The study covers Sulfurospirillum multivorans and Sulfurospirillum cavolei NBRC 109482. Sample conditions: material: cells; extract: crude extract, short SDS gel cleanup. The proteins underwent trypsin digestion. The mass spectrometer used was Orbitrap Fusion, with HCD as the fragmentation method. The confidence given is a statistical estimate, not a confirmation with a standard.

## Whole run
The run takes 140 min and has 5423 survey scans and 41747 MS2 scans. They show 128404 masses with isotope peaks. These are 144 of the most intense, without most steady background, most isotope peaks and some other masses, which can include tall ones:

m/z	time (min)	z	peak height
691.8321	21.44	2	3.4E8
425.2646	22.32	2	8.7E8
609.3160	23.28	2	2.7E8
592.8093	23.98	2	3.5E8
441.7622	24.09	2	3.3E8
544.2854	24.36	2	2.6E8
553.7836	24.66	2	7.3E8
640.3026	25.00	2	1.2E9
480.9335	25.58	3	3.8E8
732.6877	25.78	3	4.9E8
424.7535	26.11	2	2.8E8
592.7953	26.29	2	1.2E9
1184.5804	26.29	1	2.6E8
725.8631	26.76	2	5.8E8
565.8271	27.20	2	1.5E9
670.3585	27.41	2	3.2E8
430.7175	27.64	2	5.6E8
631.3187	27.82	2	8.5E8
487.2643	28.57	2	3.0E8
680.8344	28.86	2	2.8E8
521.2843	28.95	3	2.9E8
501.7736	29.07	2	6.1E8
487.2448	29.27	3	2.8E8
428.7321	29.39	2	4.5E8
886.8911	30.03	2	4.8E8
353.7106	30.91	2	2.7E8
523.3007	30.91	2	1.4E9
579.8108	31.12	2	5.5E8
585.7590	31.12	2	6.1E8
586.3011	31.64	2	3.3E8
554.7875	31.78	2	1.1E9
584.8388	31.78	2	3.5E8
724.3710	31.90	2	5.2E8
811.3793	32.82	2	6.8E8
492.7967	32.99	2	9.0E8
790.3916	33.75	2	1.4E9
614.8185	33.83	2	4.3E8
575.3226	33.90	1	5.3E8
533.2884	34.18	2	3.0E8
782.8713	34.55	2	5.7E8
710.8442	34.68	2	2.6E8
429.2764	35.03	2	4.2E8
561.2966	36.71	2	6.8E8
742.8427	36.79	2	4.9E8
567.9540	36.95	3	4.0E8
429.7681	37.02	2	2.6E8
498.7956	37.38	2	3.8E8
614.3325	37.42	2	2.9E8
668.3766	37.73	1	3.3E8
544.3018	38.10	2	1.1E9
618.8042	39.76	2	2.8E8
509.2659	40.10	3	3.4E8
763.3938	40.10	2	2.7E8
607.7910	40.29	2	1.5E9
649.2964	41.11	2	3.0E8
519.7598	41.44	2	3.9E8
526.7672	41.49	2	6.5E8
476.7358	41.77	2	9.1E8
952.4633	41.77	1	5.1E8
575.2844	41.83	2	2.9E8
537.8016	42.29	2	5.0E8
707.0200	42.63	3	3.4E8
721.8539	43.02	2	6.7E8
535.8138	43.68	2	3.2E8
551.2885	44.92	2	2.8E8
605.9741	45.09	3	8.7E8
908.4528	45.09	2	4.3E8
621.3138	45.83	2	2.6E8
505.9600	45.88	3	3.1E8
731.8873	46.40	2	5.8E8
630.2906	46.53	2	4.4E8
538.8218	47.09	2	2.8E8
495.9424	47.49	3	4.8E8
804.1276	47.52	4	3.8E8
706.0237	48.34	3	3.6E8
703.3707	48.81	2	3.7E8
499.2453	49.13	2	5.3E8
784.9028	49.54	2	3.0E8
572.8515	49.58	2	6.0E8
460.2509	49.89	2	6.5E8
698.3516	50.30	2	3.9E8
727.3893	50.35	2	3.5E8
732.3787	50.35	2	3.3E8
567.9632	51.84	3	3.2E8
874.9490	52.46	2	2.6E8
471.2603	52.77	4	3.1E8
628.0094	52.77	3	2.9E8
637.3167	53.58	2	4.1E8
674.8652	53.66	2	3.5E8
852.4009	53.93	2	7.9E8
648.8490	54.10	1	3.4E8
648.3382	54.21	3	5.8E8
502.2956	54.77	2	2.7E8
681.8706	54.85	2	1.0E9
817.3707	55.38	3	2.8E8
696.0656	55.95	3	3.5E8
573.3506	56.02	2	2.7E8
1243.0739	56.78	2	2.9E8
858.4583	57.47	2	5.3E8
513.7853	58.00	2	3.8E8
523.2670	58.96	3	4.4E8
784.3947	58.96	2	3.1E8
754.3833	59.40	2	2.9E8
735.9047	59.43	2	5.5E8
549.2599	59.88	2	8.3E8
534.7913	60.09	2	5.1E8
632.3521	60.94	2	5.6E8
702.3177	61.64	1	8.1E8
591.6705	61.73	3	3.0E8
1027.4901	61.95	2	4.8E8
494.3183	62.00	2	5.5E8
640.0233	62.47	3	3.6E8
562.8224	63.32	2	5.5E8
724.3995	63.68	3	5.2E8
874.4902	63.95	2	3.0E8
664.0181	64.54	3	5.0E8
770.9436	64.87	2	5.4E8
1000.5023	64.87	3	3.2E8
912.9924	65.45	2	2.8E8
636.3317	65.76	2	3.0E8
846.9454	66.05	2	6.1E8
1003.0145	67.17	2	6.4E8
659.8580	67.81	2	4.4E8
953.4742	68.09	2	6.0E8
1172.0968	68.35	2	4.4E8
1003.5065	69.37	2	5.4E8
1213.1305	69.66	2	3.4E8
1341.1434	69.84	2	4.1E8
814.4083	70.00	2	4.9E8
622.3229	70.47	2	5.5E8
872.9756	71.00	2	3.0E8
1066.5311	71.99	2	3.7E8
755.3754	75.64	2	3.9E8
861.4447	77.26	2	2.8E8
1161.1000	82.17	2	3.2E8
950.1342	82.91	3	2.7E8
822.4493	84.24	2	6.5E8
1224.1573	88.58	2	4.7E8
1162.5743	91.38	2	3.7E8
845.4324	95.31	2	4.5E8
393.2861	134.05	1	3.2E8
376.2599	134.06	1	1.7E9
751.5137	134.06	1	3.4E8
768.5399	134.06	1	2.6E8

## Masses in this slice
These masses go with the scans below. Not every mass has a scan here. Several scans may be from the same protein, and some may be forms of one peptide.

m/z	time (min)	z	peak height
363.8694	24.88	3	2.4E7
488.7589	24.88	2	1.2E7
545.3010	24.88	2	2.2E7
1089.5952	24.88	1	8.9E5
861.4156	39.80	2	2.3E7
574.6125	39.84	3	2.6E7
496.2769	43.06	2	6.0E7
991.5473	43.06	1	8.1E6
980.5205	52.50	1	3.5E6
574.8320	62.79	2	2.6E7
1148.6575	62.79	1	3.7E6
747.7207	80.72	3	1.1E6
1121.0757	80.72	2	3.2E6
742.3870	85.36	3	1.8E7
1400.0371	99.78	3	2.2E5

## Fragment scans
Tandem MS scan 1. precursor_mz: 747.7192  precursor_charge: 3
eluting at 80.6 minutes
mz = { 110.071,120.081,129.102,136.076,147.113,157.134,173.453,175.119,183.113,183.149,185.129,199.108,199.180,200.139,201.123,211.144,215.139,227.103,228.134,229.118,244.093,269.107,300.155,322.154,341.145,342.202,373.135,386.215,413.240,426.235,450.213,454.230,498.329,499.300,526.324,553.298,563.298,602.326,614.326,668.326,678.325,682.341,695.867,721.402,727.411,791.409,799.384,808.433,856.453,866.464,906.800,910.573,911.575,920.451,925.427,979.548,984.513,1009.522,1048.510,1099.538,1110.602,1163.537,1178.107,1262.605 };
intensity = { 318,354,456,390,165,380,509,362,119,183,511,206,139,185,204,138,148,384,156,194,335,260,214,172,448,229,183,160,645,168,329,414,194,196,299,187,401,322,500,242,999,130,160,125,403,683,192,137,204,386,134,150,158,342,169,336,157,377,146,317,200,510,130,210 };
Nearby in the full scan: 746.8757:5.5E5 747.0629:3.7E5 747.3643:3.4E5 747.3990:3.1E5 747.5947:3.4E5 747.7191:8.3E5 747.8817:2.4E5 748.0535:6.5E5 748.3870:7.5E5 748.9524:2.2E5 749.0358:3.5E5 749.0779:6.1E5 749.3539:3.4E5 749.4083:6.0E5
Assignments: 175.119 (y1), 322.154 (y2), 450.213 (y3), 563.298 (y4), 678.325 (y5), 791.409 (y6), 920.451 (y7), 1048.510 (y8), 1163.537 (y9), 1262.605 (y10), 185.129 (b2), 413.240 (b4), 526.324 (b5), 866.464 (b8), 979.548 (b9), 386.215 (y3-CH4SO), 499.300 (y4-CH4SO), 614.326 (y5-CH4SO), 727.411 (y6-CH4SO), 856.453 (y7-CH4SO), 984.513 (y8-CH4SO), 1099.538 (y9-CH4SO), 157.134 (a2), 498.329 (a5), 300.155 (int(ALD)), 341.145 (int(PEN)), 342.202 (int(LDL)), 373.135 (int(DQE)), 454.230 (int(LPEN)), 553.298 (int(PENIV)), 668.326 (int(PENIVD))
Interpretation: LALDLPENIVDQEIDLQM(ox)R [fair]; else IALDLPENIVDQEIDLQM(ox)R [speculative]
These differ only by I and L, which have the same mass.
From: Trigger factor (tig, A0AA86APX4)

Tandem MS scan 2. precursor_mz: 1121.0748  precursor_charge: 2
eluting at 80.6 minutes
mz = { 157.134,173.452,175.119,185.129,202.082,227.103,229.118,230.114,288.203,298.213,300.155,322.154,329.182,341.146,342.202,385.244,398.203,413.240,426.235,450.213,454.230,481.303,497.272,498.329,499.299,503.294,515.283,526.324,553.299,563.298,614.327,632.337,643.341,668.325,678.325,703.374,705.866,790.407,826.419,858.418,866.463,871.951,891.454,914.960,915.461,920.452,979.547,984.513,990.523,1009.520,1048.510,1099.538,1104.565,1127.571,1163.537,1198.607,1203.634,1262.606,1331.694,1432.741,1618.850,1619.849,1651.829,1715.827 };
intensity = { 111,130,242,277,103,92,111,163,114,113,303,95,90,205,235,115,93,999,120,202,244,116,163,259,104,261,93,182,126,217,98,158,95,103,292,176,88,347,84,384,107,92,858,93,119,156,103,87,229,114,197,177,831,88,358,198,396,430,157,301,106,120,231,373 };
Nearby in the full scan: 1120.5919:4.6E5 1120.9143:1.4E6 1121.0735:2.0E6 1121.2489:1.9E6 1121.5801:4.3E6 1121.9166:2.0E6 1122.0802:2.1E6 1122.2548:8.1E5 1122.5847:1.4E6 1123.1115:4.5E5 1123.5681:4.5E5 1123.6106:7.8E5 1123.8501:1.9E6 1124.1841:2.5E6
Assignments: 175.119 (y1), 322.154 (y2), 450.213 (y3), 563.298 (y4), 678.325 (y5), 920.452 (y7), 1048.510 (y8), 1163.537 (y9), 1262.606 (y10), 1715.827 (y14), 858.418 (y14++), 914.960 (y15++), 185.129 (b2), 298.213 (b3), 413.240 (b4), 526.324 (b5), 866.463 (b8), 979.547 (b9), 499.299 (y4-CH4SO), 614.327 (y5-CH4SO), 984.513 (y8-CH4SO), 1099.538 (y9-CH4SO), 1198.607 (y10-CH4SO), 1651.829 (y14-CH4SO), 826.419 (y14-CH4SO++), 1432.741 (b13-H2O), 157.134 (a2), 385.244 (a4), 498.329 (a5), 300.155 (int(ALD)), 341.146 (int(PEN)), 342.202 (int(LDL)), 454.230 (int(LPEN)), 553.299 (int(PENIV)), 668.325 (int(PENIVD)), 915.461 (y15++ isotope)
Interpretation: LALDLPENIVDQEIDLQM(ox)R [fair]; else IALDLPENIVDQEIDLQM(ox)R [speculative]
These differ only by I and L, which have the same mass.
From: Trigger factor (tig, A0AA86APX4)

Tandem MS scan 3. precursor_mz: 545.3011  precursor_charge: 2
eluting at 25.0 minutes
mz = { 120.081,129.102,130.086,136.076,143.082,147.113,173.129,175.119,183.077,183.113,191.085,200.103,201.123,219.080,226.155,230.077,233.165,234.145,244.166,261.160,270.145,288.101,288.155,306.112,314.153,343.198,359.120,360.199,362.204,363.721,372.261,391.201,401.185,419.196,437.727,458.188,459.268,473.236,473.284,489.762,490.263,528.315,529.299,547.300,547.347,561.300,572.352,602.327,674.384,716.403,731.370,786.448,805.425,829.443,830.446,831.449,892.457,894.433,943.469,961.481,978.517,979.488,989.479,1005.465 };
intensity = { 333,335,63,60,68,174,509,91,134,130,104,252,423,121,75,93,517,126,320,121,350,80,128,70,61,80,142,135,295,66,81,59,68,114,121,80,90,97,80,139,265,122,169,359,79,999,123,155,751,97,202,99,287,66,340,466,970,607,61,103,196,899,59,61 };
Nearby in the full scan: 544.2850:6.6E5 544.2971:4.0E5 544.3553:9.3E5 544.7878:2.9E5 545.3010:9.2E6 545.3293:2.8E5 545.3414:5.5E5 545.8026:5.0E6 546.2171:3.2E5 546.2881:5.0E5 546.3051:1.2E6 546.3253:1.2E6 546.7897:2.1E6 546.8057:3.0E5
Assignments: 147.113 (y1), 244.166 (y2), 372.261 (y3), 829.443 (y7), 261.160 (b2), 129.102 (y1-H2O), 130.086 (y1-NH3), 226.155 (y2-H2O), 233.165 (a2), 120.081 (immonium F)
Interpretation: LFNDEVKPK [good]
From: Trigger factor (tig, A0AA86APX4)

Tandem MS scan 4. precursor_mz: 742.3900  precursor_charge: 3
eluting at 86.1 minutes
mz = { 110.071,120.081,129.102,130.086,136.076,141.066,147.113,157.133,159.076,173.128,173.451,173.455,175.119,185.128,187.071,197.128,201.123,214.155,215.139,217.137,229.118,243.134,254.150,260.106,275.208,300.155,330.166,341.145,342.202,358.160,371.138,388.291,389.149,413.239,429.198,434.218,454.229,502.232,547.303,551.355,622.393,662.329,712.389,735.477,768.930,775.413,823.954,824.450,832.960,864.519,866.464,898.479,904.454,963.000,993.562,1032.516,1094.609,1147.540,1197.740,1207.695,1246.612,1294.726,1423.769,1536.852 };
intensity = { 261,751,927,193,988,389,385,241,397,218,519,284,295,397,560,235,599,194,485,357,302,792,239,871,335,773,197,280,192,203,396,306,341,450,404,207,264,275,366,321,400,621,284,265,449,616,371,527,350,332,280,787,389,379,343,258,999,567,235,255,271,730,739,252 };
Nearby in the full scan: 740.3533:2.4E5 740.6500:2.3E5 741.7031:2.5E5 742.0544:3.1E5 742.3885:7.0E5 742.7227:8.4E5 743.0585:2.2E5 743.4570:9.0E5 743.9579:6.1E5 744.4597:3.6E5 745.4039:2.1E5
Assignments: 175.119 (y1), 434.218 (y3), 547.303 (y4), 662.329 (y5), 775.413 (y6), 904.454 (y7), 1032.516 (y8), 1147.540 (y9), 1246.612 (y10), 185.128 (b2), 413.239 (b4), 866.464 (b8), 157.133 (a2)
Interpretation: LALDLPENIVDQEIDLQMR [fair]; else IALDLPENIVDQEIDLQMR [speculative]
These differ only by I and L, which have the same mass.
From: Trigger factor (tig, A0AA86APX4)
Apparently also in the isolation window: ADLEMQIESLTEELAYLKK [z=3] - 147.113 (y1), 187.071 (b2), 275.208 (y2), 300.155 (b3), 388.291 (y3), 429.198 (b4), 551.355 (y4), 622.393 (y5), 735.477 (y6), 864.519 (y7), 993.562 (y8), 1094.609 (y9), 1207.695 (y10), 1294.726 (y11), 1423.769 (y12), 1536.852 (y13)

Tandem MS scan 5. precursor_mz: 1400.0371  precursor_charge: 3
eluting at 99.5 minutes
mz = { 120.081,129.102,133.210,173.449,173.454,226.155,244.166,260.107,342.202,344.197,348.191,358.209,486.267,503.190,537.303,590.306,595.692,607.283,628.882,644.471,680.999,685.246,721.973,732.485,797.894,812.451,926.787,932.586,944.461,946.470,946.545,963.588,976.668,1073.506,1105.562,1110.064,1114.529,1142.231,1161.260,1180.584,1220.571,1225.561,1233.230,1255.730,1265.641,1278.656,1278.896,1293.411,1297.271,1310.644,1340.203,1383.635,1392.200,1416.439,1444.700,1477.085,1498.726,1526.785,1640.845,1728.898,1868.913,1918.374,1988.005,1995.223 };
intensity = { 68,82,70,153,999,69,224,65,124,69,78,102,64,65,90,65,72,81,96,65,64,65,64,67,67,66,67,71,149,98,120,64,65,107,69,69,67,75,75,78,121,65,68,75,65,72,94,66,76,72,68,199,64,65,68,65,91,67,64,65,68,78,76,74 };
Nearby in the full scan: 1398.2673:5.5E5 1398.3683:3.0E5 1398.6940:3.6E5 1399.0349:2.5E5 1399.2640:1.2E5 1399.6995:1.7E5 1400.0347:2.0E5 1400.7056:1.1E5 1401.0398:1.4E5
Assignments: 244.166 (y2), 358.209 (y3), 486.267 (y5), 944.461 (y9), 1073.506 (y10), 1220.571 (y11), 1383.635 (y12), 1868.913 (y16), 129.102 (y1-H2O), 226.155 (y2-H2O), 344.197 (b3-H2O), 120.081 (immonium F)
Interpretation: LTFIVDELAKQEGINVSDQEVLQMIYFEAMQQGANPK as its M+1 isotope [tentative]
From: Trigger factor (tig, A0AA86APX4), if the peptide is right

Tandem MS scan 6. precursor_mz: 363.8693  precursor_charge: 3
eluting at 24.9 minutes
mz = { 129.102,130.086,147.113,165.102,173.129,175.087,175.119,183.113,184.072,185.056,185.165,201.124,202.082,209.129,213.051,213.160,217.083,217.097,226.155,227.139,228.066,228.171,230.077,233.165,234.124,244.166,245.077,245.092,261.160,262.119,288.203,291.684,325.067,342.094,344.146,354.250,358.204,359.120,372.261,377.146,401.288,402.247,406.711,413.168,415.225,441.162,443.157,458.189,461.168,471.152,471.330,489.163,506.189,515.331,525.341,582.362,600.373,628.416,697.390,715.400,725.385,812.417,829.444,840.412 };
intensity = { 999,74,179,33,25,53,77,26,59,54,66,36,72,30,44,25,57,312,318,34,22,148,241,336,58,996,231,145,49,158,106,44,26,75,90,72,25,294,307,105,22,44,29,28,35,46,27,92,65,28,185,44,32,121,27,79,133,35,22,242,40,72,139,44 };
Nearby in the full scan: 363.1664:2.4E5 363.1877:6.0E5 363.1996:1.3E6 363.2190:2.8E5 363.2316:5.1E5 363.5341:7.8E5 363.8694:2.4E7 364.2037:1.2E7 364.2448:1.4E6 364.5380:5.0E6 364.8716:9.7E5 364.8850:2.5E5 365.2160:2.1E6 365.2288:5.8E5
Same neutral mass as scan 3, in a different charge state and at about the same time. Recurring here: that scan's b2, y1, y2, y3 and y7.
Assignments: 147.113 (y1), 244.166 (y2), 372.261 (y3), 471.330 (y4), 600.373 (y5), 715.400 (y6), 358.204 (y6++), 829.444 (y7), 415.225 (y7++), 261.160 (b2), 129.102 (y1-H2O), 130.086 (y1-NH3), 226.155 (y2-H2O), 227.139 (y2-NH3), 354.250 (y3-H2O), 582.362 (y5-H2O), 291.684 (y5-H2O++), 697.390 (y6-H2O), 812.417 (y7-NH3), 406.711 (y7-NH3++), 233.165 (a2), 344.146 (int(DEV)), 359.120 (int(NDE)), 377.146 (int(FND)), 458.189 (int(NDEV)), 506.189 (int(FNDE))
Interpretation: LFNDEVKPK [firm]
From: Trigger factor (tig, A0AA86APX4)

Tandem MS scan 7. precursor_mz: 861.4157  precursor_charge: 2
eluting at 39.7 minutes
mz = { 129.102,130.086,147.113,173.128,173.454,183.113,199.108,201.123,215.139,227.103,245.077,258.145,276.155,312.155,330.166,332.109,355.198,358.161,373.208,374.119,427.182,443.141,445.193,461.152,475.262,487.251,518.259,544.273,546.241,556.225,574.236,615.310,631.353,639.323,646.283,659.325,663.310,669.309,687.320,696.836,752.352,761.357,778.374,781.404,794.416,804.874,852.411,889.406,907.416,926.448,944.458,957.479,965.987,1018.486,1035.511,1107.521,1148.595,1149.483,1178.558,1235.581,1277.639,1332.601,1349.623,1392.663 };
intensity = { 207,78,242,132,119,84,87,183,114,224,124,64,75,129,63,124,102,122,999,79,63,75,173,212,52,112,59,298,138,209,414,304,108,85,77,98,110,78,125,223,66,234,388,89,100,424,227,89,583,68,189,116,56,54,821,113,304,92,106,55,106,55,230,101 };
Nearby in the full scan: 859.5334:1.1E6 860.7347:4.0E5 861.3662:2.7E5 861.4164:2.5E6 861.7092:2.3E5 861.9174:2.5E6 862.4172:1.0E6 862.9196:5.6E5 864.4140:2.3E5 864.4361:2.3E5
Assignments: 147.113 (y1), 276.155 (y2), 373.208 (y3), 487.251 (y4), 544.273 (y5), 615.310 (y6), 778.374 (y7), 907.416 (y8), 1035.511 (y9), 518.259 (y9++), 1148.595 (y10), 1277.639 (y11), 639.323 (y11++), 1392.663 (y12), 696.836 (y12++), 761.357 (y13++), 804.874 (y14++), 201.123 (b2), 330.166 (b3), 445.193 (b4), 574.236 (b5), 687.320 (b6), 944.458 (b8), 1107.521 (b9), 1178.558 (b10), 1235.581 (b11), 1349.623 (b12), 129.102 (y1-H2O), 130.086 (y1-NH3), 258.145 (y2-H2O), 355.198 (y3-H2O), 889.406 (y8-H2O), 1018.486 (y9-NH3), 752.352 (y13-H2O++), 183.113 (b2-H2O), 312.155 (b3-H2O), 427.182 (b4-H2O), 556.225 (b5-H2O), 669.309 (b6-H2O), 926.448 (b8-H2O), 1332.601 (b12-NH3), 173.128 (a2), 546.241 (a5), 659.325 (a6), 852.411 (precursor-H2O++), 199.108 (int(PE-CO)), 227.103 (int(PE)), 245.077 (int(ED)), 332.109 (int(SED)), 358.161 (int(DEI)), 374.119 (int(EDE)), 461.152 (int(SEDE))
Interpretation: LSEDEIKEYAGNPEK [firm]
From: Trigger factor (tig, A0AA86APX4)

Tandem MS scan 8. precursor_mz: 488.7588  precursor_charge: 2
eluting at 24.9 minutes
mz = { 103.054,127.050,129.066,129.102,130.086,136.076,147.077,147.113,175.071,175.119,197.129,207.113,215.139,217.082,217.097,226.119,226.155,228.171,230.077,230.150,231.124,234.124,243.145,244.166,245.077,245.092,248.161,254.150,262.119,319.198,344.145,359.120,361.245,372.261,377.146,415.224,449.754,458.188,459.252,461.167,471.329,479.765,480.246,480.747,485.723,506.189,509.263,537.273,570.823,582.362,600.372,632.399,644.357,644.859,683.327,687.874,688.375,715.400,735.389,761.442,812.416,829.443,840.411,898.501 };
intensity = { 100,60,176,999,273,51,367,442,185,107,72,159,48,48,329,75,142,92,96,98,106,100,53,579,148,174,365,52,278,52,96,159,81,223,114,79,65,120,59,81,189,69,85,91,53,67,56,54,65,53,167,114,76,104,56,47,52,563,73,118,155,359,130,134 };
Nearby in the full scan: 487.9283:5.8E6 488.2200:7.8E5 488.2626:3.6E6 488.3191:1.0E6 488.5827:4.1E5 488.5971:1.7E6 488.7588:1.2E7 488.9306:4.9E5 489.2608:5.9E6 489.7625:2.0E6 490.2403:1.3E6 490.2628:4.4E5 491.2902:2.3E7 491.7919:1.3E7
Against scan 6, the neutral mass is about 113.08 Da lighter. The two peak together, so the shorter may have broken off the longer in the ion source. Shared peaks include scan 6's y1, y2, y3, y4, y5, y6, y7 and y7++.
Assignments: 147.113 (y1), 244.166 (y2), 372.261 (y3), 471.329 (y4), 600.372 (y5), 715.400 (y6), 829.443 (y7), 415.224 (y7++), 262.119 (b2), 377.146 (b3), 506.189 (b4), 129.102 (y1-H2O), 130.086 (y1-NH3), 226.155 (y2-H2O), 582.362 (y5-H2O), 812.416 (y7-NH3), 245.092 (b2-NH3), 234.124 (a2), 480.246 (precursor-NH3++), 344.145 (int(DEV)), 359.120 (int(NDE)), 458.188 (int(NDEV)), 480.747 (precursor-NH3++ isotope)
Interpretation: FNDEVKPK [firm]
From: Trigger factor (tig, A0AA86APX4)

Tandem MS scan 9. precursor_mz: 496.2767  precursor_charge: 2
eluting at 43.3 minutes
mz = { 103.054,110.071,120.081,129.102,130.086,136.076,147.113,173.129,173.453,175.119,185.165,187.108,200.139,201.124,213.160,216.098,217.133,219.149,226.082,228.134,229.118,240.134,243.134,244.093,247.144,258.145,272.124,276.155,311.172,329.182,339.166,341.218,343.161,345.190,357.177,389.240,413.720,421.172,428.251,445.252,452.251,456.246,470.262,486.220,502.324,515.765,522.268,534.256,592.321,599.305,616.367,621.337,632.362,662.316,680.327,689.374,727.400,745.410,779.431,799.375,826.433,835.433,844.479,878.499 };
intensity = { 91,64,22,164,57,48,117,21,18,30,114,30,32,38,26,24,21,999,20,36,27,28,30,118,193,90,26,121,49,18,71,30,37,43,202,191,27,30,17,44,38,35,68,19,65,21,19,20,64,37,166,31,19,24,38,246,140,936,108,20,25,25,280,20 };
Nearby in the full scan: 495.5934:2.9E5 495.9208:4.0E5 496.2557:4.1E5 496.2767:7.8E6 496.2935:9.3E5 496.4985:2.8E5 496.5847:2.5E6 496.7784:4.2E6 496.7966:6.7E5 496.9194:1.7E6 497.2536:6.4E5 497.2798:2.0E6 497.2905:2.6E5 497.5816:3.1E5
Assignments: 147.113 (y1), 276.155 (y2), 389.240 (y3), 502.324 (y4), 616.367 (y5), 745.410 (y6), 844.479 (y7), 247.144 (b2), 129.102 (y1-H2O), 130.086 (y1-NH3), 258.145 (y2-H2O), 727.400 (y6-H2O), 219.149 (a2), 200.139 (int(NI-CO)), 201.124 (int(VE-CO)), 216.098 (int(EN-CO)), 226.082 (int(EN-H2O)), 228.134 (int(NI)), 229.118 (int(VE)), 243.134 (int(LE)), 244.093 (int(EN)), 339.166 (int(ENI-H2O)), 341.218 (int(NIL)), 343.161 (int(VEN)), 357.177 (int(ENI)), 456.246 (int(VENI)), 470.262 (int(ENIL)), 120.081 (immonium F)
Interpretation: FVENILEK [firm]
From: Trigger factor (tig, A0AA86APX4)

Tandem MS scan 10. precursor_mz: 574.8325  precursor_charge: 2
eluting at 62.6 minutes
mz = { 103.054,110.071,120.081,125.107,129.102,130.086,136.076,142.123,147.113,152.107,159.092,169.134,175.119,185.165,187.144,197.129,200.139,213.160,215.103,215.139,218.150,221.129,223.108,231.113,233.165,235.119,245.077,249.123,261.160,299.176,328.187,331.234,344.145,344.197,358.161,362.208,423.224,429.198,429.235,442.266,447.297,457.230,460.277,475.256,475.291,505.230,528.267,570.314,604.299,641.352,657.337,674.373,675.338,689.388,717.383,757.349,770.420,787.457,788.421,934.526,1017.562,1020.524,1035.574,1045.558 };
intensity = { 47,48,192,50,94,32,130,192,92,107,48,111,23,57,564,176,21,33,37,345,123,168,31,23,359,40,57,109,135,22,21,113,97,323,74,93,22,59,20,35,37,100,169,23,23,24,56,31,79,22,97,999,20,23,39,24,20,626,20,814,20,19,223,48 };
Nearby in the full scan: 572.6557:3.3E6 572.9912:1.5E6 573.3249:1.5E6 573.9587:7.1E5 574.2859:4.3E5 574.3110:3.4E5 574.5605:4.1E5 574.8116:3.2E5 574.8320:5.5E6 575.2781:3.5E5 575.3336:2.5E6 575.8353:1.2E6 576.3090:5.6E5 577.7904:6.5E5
Assignments: 147.113 (y1), 218.150 (y2), 331.234 (y3), 460.277 (y4), 674.373 (y6), 787.457 (y7), 934.526 (y8), 1035.574 (y9), 215.139 (b2), 362.208 (b3), 475.291 (b4), 689.388 (b6), 129.102 (y1-H2O), 130.086 (y1-NH3), 200.139 (y2-H2O), 442.266 (y4-H2O), 1017.562 (y9-H2O), 197.129 (b2-H2O), 344.197 (b3-H2O), 187.144 (a2), 447.297 (a4), 185.165 (int(IV-CO)), 213.160 (int(IV)), 215.103 (int(VD)), 221.129 (int(TF-CO)), 231.113 (int(TF-H2O)), 233.165 (int(FI-CO)), 245.077 (int(DE)), 249.123 (int(TF)), 261.160 (int(FI)), 328.187 (int(IVD)), 344.145 (int(VDE)), 358.161 (int(DEL)), 429.198 (int(DELA)), 457.230 (int(IVDE)), 475.256 (int(FIVD)), 120.081 (immonium F)
Interpretation: LTFIVDELAK [firm]
From: Trigger factor (tig, A0AA86APX4)

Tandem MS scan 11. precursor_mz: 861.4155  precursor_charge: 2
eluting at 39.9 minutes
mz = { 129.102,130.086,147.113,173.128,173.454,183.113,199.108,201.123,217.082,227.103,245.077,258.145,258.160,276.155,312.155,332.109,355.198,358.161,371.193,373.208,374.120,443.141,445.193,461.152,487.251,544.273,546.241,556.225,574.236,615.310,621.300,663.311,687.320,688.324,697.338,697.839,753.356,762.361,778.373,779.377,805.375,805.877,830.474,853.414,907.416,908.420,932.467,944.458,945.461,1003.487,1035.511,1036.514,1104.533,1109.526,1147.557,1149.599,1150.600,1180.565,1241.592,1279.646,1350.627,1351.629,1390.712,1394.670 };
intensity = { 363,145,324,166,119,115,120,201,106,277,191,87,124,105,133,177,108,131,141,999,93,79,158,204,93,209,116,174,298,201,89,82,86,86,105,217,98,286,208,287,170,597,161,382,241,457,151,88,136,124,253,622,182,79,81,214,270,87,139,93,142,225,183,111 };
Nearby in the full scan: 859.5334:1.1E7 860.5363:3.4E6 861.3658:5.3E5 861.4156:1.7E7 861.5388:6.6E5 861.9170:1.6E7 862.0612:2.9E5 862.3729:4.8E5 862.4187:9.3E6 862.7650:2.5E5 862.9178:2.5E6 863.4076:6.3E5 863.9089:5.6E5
Same precursor as scan 7 and at about the same time. Shared peaks include that scan's y2, y3, y4, y5, y6, y7, y8 and y9.
Assignments: 147.113 (y1), 276.155 (y2), 373.208 (y3), 487.251 (y4), 544.273 (y5), 615.310 (y6), 778.373 (y7), 907.416 (y8), 1035.511 (y9), 201.123 (b2), 445.193 (b4), 574.236 (b5), 687.320 (b6), 944.458 (b8), 129.102 (y1-H2O), 130.086 (y1-NH3), 258.145 (y2-H2O), 355.198 (y3-H2O), 688.324 (y12-NH3++), 183.113 (b2-H2O), 312.155 (b3-H2O), 556.225 (b5-H2O), 173.128 (a2), 546.241 (a5), 332.109 (int(SED)), 358.161 (int(DEI)), 374.120 (int(EDE)), 461.152 (int(SEDE))
Interpretation: LSEDEIKEYAGNPEK [firm]
From: Trigger factor (tig, A0AA86APX4)

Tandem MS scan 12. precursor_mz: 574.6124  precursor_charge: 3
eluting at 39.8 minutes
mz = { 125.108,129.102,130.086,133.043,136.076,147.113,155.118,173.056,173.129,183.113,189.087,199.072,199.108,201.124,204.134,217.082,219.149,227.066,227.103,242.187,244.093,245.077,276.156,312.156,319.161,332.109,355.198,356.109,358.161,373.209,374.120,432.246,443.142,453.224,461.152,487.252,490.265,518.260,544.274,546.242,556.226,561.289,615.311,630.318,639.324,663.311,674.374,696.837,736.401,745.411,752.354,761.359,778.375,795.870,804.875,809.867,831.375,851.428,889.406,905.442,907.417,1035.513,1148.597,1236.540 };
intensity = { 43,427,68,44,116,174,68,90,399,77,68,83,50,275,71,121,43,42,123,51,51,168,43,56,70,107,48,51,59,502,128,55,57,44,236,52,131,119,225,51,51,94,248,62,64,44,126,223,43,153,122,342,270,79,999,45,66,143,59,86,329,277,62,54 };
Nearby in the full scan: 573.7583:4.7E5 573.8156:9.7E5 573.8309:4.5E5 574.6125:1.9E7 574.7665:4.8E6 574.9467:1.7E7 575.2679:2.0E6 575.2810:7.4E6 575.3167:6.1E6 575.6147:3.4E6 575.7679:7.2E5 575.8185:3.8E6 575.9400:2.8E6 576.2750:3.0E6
The same neutral mass as scan 11, in a different charge state and at about the same time. The peaks in common include that scan's y2, y3, y4, y5, y6, y7, y8 and y9.
Assignments: 147.113 (y1), 276.156 (y2), 373.209 (y3), 487.252 (y4), 544.274 (y5), 615.311 (y6), 778.375 (y7), 907.417 (y8), 1035.513 (y9), 518.260 (y9++), 1148.597 (y10), 639.324 (y11++), 696.837 (y12++), 761.359 (y13++), 804.875 (y14++), 201.124 (b2), 129.102 (y1-H2O), 130.086 (y1-NH3), 355.198 (y3-H2O), 889.406 (y8-H2O), 630.318 (y11-H2O++), 752.354 (y13-H2O++), 795.870 (y14-H2O++), 183.113 (b2-H2O), 312.156 (b3-H2O), 556.226 (b5-H2O), 173.129 (a2), 189.087 (int(SE-CO)), 199.072 (int(SE-H2O)), 199.108 (int(PE-CO)), 217.082 (int(SE)), 227.066 (int(ED-H2O)), 227.103 (int(PE)), 242.187 (int(IK)), 245.077 (int(ED)), 332.109 (int(SED)), 356.109 (int(EDE-H2O)), 358.161 (int(DEI)), 374.120 (int(EDE)), 461.152 (int(SEDE)), 136.076 (immonium Y)
Interpretation: LSEDEIKEYAGNPEK [firm]
From: Trigger factor (tig, A0AA86APX4)

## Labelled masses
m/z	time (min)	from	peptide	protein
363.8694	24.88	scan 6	LFNDEVKPK	tig
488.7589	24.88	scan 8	FNDEVKPK	tig
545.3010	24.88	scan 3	LFNDEVKPK	tig
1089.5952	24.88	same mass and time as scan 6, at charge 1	LFNDEVKPK	tig
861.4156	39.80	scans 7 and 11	LSEDEIKEYAGNPEK	tig
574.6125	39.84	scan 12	LSEDEIKEYAGNPEK	tig
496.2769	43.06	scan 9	FVENILEK	tig
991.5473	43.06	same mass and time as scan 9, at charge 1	FVENILEK	tig
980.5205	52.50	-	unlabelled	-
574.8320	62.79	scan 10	LTFIVDELAK	tig
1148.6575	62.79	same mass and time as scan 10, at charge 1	LTFIVDELAK	tig
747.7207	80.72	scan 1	LALDLPENIVDQEIDLQM(ox)R (I or L uncertain)	tig
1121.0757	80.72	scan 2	LALDLPENIVDQEIDLQM(ox)R (I or L uncertain)	tig
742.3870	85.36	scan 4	LALDLPENIVDQEIDLQMR (I or L uncertain)	tig
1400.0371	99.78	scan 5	LTFIVDELAKQEGINVSDQEVLQMIYFEAMQQGANPK as its M+1 isotope (uncertain)	tig, if the peptide is right

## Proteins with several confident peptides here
- Scans 1, 2, 3, 4, 6, 7, 8, 9, 10, 11 and 12: 6 peptides of Trigger factor (tig, A0AA86APX4). These scans cover residues 290-325, 331-345 and 363-372 of its 432 residues. Scan 5 may belong here too.